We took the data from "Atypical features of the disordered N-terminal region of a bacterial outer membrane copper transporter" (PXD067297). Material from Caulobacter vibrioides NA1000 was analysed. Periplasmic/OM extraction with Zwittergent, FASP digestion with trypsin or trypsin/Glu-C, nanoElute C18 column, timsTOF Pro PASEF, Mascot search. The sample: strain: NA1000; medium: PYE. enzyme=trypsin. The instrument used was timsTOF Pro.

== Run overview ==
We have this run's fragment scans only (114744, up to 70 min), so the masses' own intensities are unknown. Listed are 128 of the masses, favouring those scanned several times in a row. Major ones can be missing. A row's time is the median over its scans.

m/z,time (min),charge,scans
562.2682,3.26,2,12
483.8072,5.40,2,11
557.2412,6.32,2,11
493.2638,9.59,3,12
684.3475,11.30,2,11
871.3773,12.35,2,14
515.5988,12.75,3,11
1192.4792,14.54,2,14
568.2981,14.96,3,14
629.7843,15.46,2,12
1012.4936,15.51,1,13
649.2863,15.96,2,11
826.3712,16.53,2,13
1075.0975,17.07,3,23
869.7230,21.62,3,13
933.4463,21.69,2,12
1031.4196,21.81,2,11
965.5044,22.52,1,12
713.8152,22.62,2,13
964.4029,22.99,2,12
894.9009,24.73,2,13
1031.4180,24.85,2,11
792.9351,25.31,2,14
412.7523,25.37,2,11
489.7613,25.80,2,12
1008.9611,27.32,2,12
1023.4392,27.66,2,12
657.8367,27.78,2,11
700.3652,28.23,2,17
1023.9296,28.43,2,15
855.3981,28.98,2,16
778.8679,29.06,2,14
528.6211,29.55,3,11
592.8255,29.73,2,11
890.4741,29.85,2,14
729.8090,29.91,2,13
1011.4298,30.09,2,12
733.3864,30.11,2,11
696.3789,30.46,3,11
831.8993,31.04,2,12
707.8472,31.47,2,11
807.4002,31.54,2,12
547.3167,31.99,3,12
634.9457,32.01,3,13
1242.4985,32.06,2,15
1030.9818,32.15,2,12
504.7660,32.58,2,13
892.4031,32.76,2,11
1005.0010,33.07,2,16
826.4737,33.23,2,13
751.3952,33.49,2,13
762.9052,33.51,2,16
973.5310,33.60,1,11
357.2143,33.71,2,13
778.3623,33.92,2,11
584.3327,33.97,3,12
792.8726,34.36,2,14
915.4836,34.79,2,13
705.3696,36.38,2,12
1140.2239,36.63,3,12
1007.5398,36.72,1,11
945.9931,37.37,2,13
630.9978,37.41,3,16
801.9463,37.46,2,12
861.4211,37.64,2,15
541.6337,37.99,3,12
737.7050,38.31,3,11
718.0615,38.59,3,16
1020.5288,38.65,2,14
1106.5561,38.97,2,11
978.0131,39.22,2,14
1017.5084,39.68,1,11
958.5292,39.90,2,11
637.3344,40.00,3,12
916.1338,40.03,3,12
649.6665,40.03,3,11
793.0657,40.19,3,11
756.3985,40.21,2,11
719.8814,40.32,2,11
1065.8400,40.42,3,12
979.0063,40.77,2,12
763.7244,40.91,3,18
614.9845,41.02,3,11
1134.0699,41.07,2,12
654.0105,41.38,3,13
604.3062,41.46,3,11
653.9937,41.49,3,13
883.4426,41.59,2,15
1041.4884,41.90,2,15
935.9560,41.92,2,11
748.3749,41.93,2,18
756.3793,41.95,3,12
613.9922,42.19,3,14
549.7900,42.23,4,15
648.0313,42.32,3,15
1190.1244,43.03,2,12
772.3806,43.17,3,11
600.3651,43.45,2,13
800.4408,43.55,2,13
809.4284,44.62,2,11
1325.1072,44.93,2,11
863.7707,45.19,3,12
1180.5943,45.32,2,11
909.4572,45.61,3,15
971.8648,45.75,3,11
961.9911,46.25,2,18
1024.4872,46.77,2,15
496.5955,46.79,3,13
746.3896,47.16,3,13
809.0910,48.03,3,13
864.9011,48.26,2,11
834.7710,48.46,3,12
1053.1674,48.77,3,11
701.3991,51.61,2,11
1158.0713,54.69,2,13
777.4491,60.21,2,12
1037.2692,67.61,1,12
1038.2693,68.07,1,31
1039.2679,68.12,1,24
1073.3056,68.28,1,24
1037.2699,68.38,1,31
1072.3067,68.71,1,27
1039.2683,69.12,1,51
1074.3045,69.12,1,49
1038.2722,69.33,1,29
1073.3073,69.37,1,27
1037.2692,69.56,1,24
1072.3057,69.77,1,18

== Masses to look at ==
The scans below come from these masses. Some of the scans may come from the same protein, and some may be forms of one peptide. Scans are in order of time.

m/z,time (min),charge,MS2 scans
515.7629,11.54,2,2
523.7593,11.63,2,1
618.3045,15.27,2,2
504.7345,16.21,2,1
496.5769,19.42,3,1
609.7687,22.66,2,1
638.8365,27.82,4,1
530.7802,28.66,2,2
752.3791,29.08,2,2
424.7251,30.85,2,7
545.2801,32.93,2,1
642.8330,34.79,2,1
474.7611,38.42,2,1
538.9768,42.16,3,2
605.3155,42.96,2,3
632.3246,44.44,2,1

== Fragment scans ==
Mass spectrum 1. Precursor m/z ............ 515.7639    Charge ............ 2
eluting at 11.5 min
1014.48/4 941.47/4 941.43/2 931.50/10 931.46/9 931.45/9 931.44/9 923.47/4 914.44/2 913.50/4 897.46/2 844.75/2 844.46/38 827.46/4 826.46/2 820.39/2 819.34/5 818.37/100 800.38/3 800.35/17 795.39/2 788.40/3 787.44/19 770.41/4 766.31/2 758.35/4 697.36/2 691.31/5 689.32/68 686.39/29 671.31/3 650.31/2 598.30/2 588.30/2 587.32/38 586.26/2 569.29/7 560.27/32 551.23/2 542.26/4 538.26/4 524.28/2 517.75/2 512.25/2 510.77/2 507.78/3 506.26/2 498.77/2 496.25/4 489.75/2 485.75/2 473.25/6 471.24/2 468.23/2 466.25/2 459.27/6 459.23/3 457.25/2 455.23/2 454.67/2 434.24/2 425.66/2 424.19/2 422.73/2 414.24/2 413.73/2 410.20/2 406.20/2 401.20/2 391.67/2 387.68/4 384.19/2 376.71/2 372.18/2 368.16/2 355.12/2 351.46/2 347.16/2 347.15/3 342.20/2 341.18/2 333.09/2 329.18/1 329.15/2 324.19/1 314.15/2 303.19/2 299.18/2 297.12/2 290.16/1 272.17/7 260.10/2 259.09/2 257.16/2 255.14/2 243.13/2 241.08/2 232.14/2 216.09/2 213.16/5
Interpreted peaks: 272.17 y2 | 473.25 y4 | 560.27 y5 | 689.32 y6 | 818.37 y7 | 931.45 y8 | 213.16 b2 | 342.20 b3 | 471.24 b4 | 255.14 y2-NH3 | 671.31 y6-H2O | 800.35 y7-H2O | 324.19 b3-H2O | 243.13 internal-LE | 372.18 internal-LEE
Assignment: VLEESSNPR (prob. 99%)

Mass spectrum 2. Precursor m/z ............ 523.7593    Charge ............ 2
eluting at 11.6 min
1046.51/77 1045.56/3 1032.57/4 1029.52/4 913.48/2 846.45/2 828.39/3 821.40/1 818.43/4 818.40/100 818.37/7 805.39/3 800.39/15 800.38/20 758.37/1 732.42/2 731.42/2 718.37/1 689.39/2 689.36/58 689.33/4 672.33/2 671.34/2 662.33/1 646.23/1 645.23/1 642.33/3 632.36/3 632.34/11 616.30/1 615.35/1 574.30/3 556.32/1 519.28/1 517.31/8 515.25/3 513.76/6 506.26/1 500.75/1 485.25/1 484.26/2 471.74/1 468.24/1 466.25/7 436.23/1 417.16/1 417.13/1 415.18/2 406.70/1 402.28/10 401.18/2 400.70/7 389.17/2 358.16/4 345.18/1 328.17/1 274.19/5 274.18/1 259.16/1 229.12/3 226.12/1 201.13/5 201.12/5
Interpreted peaks: 274.19 y2 | 402.28 y3 | 517.31 y4 | 259.16 y4++ | 632.34 y5 | 689.36 y6 | 818.40 y7 | 466.25 y8++ | 229.12 b2 | 358.16 b3 | 415.18 b4 | 645.23 b6 | 671.34 y6-H2O | 672.33 y6-NH3 | 800.39 y7-H2O | 400.70 y7-H2O++ | 401.18 y7-NH3++ | 913.48 y8-H2O | 201.13 a2 | 515.25 p-NH3++ | 1046.51 p
Assignment: DIEGDDKVR (prob. 99%)

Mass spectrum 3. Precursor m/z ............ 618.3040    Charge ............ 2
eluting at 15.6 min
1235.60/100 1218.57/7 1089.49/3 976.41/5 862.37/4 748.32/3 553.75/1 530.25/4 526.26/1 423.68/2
Interpreted peaks: 748.32 b6 | 862.37 b7 | 976.41 b8 | 1089.49 b9 | 1235.60 p
Assignment: ARFDEENNLK (prob. 90%)

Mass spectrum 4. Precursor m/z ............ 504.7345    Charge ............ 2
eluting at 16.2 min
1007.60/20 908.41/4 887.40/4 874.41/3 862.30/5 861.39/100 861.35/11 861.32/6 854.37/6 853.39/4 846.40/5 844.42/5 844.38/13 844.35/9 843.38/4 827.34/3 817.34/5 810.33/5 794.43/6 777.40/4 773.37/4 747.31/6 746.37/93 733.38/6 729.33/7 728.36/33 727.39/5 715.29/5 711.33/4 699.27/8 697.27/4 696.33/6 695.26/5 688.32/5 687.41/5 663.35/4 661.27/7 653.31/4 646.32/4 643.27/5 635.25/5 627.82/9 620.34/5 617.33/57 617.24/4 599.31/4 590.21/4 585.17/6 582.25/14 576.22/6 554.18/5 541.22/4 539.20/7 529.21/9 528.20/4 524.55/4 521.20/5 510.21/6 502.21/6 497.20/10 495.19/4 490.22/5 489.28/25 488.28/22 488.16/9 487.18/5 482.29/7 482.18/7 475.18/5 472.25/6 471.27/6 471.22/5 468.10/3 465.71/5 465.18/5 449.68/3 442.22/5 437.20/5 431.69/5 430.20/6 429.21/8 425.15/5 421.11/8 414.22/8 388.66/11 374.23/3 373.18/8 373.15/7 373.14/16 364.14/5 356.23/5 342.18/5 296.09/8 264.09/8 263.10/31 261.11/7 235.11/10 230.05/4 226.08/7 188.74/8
Interpreted peaks: 374.23 y3 | 488.28 y4 | 617.33 y5 | 746.37 y6 | 861.39 y7 | 263.10 b2 | 356.23 y3-H2O | 599.31 y5-H2O | 728.36 y6-H2O | 729.33 y6-NH3 | 843.38 y7-H2O | 844.38 y7-NH3 | 844.35 b7-H2O | 235.11 a2 | 364.14 a3 | 342.18 internal-NNL | 373.14 internal-EEN | 471.22 internal-ENNL
Assignment: FDEENNLK (prob. 99%)

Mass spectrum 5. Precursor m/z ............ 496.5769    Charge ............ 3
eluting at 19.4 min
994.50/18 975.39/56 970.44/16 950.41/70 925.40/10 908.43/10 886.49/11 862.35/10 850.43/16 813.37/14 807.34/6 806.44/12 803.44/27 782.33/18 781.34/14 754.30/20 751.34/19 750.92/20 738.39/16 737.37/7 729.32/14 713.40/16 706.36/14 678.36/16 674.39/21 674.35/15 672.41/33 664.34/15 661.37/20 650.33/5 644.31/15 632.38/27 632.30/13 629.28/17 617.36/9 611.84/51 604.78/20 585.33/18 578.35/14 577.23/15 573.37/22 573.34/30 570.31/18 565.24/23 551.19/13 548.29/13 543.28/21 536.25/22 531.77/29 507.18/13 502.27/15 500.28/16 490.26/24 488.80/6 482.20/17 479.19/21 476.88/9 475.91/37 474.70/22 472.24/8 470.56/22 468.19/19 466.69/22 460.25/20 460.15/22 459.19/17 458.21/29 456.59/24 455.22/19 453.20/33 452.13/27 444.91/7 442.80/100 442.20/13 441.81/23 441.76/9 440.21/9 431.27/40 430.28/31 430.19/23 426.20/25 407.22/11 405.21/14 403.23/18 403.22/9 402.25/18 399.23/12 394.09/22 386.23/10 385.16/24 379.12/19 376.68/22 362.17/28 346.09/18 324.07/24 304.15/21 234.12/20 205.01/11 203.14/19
Interpreted peaks: 430.28 y4 | 737.37 y6 | 455.22 y8++ | 751.34 b7 | 565.24 b10++
Assignment: IRDHGGDC[+57.0215]FAAIR (prob. 90%)

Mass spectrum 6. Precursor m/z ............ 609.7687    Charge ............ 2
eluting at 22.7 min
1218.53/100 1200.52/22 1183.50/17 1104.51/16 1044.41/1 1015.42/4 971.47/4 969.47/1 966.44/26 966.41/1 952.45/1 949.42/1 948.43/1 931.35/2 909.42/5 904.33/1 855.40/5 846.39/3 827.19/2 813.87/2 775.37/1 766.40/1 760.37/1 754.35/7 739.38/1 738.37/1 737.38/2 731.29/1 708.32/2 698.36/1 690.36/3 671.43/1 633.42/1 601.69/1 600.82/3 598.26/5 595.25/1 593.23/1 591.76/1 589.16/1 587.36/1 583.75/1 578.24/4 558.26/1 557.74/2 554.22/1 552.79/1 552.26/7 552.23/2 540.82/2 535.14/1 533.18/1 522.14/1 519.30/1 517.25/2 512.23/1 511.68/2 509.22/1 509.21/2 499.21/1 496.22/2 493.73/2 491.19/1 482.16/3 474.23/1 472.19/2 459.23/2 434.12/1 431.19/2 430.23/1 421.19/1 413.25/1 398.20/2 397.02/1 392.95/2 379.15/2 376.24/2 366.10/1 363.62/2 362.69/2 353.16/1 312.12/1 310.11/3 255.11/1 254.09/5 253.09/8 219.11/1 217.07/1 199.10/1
Interpreted peaks: 737.38 y6 | 909.42 y8 | 966.44 y9 | 552.26 y10++ | 253.09 b2 | 310.11 b3 | 482.16 b5 | 931.35 b9 | 1044.41 b10 | 413.25 y4-NH3 | 948.43 y9-H2O | 949.42 y9-NH3 | 1218.53 p
Assignment: DHGGDC[+57.0215]FAAIR (prob. 99%)

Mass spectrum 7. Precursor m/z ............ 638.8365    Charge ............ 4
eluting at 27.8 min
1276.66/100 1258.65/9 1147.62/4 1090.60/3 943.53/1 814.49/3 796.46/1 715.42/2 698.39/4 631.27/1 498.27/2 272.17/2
Interpreted peaks: none made
Assignment: not identified

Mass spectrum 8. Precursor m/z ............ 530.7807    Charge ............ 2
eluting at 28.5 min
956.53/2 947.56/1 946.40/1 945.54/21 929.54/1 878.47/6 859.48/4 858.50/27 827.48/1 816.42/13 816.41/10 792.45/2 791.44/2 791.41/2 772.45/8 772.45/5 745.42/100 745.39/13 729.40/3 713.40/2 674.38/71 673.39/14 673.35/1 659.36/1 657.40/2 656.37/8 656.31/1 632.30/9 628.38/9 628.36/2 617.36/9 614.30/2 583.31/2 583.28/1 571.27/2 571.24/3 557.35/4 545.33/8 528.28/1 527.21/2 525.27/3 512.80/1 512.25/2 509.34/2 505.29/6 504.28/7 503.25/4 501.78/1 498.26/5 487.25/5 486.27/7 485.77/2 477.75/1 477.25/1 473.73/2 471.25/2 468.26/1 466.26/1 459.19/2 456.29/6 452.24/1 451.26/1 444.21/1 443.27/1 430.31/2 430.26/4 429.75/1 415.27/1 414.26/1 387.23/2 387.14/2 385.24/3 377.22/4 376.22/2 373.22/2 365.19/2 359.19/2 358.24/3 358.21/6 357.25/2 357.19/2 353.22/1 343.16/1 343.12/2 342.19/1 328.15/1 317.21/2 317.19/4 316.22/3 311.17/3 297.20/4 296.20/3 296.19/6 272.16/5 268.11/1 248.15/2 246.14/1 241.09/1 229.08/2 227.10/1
Interpreted peaks: 317.19 y3 | 503.25 y5 | 632.30 y6 | 745.39 y7 | 816.42 y8 | 614.30 y6-H2O
Assignment: MIALEADAAR (prob. 90%)
Probable co-eluting peptide: LSIAGIQQTK, charge 2, m/z 529.81; its peaks: 385.24 b4 | 504.28 y4 | 617.36 y5 | 674.38 y6 | 745.42 y7 | 858.50 y8 | 945.54 y9

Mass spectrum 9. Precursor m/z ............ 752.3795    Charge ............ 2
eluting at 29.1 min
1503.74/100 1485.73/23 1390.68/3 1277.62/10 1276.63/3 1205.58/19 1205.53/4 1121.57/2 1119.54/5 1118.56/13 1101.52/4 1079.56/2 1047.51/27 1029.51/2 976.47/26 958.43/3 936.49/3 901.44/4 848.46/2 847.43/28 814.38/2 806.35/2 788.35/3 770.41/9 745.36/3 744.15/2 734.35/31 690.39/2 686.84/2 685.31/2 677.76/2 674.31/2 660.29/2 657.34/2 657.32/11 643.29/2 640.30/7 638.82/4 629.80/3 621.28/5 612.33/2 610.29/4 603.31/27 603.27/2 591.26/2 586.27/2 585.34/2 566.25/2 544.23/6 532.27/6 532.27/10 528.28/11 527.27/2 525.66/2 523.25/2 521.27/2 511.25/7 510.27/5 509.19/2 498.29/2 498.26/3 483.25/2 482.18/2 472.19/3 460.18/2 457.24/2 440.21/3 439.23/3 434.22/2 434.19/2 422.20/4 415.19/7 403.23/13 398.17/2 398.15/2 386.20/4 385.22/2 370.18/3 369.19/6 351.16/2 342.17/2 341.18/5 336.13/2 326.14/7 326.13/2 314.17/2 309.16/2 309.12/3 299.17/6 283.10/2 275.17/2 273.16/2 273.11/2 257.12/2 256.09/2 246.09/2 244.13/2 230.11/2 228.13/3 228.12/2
Interpreted peaks: 275.17 y2 | 403.23 y3 | 532.27 y4 | 603.31 y5 | 734.35 y6 | 847.43 y7 | 976.47 y8 | 1047.51 y9 | 1118.56 y10 | 1205.58 y11 | 1276.63 y12 | 638.82 y12++ | 1390.68 y13 | 228.13 b2 | 299.17 b3 | 386.20 b4 | 457.24 b5 | 528.28 b6 | 657.32 b7 | 770.41 b8 | 901.44 b9 | 1101.52 b11 | 385.22 y3-H2O | 1029.51 y9-H2O | 629.80 y12-H2O++ | 686.84 y13-H2O++ | 439.23 b5-H2O | 440.21 b5-NH3 | 510.27 b6-H2O | 511.25 b6-NH3 | 640.30 b7-NH3 | 1503.74 p | 230.11 internal-ASA | 314.17 internal-AEL | 460.18 internal-MAEQ
Assignment: INASAAELMAEQQK (prob. 99%)

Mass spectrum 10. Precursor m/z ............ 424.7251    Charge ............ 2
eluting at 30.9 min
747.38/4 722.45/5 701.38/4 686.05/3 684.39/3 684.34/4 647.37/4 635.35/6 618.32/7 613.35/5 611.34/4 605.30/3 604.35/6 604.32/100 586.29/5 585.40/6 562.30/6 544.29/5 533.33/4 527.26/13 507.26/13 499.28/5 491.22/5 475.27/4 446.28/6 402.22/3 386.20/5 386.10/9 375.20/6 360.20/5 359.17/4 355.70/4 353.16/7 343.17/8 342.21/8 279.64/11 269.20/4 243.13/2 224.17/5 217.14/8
Interpreted peaks: 360.20 y3 | 507.26 y4 | 604.32 y5 | 701.38 y6 | 343.17 y3-NH3 | 684.34 y6-NH3 | 359.17 internal-PFN | 527.26 internal-PPFNA
Assignment: FPPFNAR (prob. 98%)

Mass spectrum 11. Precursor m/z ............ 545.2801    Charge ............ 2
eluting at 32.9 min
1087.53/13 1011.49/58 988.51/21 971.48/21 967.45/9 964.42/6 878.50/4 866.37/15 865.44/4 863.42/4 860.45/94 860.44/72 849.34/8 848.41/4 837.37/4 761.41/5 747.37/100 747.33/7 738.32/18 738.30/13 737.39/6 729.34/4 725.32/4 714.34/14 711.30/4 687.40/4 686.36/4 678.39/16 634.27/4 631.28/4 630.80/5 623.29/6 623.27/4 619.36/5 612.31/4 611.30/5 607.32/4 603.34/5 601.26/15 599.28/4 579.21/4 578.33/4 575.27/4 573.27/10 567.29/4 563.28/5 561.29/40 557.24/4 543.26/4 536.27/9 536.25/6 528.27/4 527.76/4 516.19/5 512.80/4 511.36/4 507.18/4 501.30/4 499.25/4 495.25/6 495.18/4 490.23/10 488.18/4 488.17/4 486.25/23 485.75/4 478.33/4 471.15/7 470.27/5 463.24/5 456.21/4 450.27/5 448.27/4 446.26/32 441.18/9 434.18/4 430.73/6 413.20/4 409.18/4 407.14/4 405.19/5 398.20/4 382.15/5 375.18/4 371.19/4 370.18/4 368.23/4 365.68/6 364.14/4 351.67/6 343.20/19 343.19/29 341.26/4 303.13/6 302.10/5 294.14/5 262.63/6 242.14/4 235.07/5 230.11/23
Interpreted peaks: 446.26 y4 | 561.29 y5 | 747.37 y6 | 860.45 y7 | 430.73 y7++ | 988.51 y8 | 230.11 b2 | 343.20 b3 | 365.68 y6-NH3++ | 971.48 y8-NH3 | 485.75 y8-H2O++ | 486.25 y8-NH3++ | 536.27 p-H2O++ | 302.10 internal-DEG | 543.26 internal-QLWD
Assignment: TQLWDEGLK (prob. 98%)

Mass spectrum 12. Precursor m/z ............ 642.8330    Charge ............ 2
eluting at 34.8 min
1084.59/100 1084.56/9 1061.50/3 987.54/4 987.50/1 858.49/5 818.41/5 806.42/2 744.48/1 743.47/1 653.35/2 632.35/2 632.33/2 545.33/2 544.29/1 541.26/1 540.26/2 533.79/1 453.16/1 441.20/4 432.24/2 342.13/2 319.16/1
Interpreted peaks: 319.16 y3 | 432.24 y4 | 545.33 y5 | 743.47 y7 | 858.49 y8 | 987.54 y9 | 1084.59 y10 | 533.79 y10-H2O++ | 342.13 internal-PED | 441.20 internal-PEDV | 540.26 internal-PEDVV | 653.35 internal-PEDVVL
Assignment: AEPEDVVLLDGK (prob. 90%)

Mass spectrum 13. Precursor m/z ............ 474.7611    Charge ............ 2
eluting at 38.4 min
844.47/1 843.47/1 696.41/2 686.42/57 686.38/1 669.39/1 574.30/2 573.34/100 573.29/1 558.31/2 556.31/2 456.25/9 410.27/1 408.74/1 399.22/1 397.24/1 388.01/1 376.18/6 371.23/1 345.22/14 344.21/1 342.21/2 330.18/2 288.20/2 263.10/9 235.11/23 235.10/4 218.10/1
Interpreted peaks: 288.20 y2 | 345.22 y3 | 573.34 y5 | 686.42 y6 | 263.10 b2 | 376.18 b3 | 456.25 y4-H2O | 556.31 y5-NH3 | 669.39 y6-NH3 | 408.74 y7-NH3++ | 235.11 a2 | 399.22 internal-IVEG
Assignment: DFIVEGLR (prob. 99%)

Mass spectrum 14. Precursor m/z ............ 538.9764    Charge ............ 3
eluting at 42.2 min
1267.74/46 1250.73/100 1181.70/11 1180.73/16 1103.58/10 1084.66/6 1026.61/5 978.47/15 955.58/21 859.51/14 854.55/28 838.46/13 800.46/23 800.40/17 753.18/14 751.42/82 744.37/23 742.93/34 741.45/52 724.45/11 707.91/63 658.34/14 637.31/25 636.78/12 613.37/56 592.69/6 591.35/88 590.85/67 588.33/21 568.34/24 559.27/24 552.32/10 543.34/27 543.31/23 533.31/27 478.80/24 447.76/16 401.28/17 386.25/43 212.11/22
Interpreted peaks: 401.28 y3 | 613.37 y5 | 741.45 y6 | 854.55 y7 | 955.58 y8 | 590.85 y10++ | 1267.74 y11 | 707.91 y12++ | 751.42 y13++ | 724.45 y6-NH3 | 1250.73 y11-NH3 | 744.37 b7-NH3 | 533.31 p-NH3+++ | 568.34 internal-PQTLK | 591.35 y10++ isotope
Assignment: LSFSPQTLKPDLLR (prob. 99%)

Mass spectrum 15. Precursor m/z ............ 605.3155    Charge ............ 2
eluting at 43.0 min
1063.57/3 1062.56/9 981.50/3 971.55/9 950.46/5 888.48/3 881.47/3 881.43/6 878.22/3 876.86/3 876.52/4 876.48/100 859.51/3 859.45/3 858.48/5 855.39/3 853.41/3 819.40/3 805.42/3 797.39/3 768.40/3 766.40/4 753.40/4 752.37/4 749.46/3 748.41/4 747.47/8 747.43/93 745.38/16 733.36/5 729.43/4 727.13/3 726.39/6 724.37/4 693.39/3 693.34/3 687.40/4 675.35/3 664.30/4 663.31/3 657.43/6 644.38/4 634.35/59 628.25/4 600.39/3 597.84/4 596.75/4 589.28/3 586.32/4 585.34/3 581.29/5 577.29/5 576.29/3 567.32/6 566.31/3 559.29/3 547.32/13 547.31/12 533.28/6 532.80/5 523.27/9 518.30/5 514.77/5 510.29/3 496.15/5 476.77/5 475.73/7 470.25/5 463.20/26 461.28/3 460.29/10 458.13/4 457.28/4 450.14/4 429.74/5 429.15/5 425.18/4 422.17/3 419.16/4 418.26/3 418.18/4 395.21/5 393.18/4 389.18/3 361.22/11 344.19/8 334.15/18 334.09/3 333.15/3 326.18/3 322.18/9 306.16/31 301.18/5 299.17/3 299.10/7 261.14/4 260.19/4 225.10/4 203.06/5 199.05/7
Interpreted peaks: 361.22 y3 | 460.29 y4 | 547.32 y5 | 634.35 y6 | 747.43 y7 | 876.48 y8 | 1062.56 y9 | 334.15 b2 | 463.20 b3 | 576.29 b4 | 663.31 b5 | 344.19 y3-NH3 | 729.43 y7-H2O | 858.48 y8-H2O | 859.45 y8-NH3 | 429.74 y8-H2O++ | 523.27 y9-NH3++ | 306.16 a2
Assignment: FWELSSVVSR (prob. 99%)

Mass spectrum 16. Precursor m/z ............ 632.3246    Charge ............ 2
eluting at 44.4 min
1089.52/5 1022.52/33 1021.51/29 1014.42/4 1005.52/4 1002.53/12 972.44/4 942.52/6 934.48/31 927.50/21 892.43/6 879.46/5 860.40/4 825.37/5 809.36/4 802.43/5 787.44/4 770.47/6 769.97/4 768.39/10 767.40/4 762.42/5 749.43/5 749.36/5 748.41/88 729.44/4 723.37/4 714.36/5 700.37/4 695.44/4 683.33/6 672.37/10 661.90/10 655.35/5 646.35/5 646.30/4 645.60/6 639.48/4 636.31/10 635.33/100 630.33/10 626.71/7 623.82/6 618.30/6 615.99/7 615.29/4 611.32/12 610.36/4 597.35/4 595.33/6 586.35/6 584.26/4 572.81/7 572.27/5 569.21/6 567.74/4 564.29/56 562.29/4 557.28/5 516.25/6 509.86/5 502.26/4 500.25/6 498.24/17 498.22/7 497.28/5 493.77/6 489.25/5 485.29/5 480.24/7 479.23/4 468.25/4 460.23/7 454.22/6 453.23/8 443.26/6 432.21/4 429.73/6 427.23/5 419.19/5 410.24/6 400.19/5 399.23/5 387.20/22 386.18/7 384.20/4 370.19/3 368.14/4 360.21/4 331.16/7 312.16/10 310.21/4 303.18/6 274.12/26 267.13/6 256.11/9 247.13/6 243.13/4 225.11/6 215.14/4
Interpreted peaks: 303.18 y2 | 564.29 y4 | 635.33 y5 | 748.41 y6 | 934.48 y7 | 1021.51 y8 | 243.13 b2 | 516.25 b4 | 700.37 b6 | 1089.52 b9 | 400.19 y3-NH3 | 618.30 y5-NH3 | 502.26 y8-H2O++ | 312.16 b3-H2O | 498.24 b4-H2O | 611.32 b5-H2O | 215.14 a2 | 672.37 a6 | 623.82 p-NH3++ | 256.11 internal-SW-H2O | 274.12 internal-SW | 387.20 internal-LSW | 1022.52 y8 isotope
Assignment: ELSWLAFNQR (prob. 99%)

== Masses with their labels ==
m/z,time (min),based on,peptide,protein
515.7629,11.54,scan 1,VLEESSNPR,ppk1
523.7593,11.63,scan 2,DIEGDDKVR,ppk1
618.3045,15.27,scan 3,ARFDEENNLK,ppk1
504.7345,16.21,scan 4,FDEENNLK,ppk1
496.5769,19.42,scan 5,IRDHGGDC[+57.0215]FAAIR,ppk1
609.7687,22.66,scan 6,DHGGDC[+57.0215]FAAIR,ppk1
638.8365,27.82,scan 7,unknown,-
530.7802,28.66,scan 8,MIALEADAAR,ppk1
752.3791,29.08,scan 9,INASAAELMAEQQK,ppk1
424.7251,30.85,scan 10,FPPFNAR,ppk1
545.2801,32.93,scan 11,TQLWDEGLK,ppk1
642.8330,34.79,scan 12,AEPEDVVLLDGK,ppk1
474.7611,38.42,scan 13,DFIVEGLR,ppk1
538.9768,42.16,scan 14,LSFSPQTLKPDLLR,ppk1
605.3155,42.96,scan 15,FWELSSVVSR,ppk1
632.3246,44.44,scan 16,ELSWLAFNQR,ppk1

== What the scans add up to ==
- Scans 1, 2, 3, 4, 5, 6, 8, 9, 10, 11, 12, 13, 14, 15 and 16: 15 peptides of Polyphosphate kinase (ppk1, A0A0H3C7E3). These scans cover residues 37-55, 108-121, 128-136, 142-150, 210-219, 301-320, 339-345, 350-362, 429-438 and 528-551 of its 738 residues.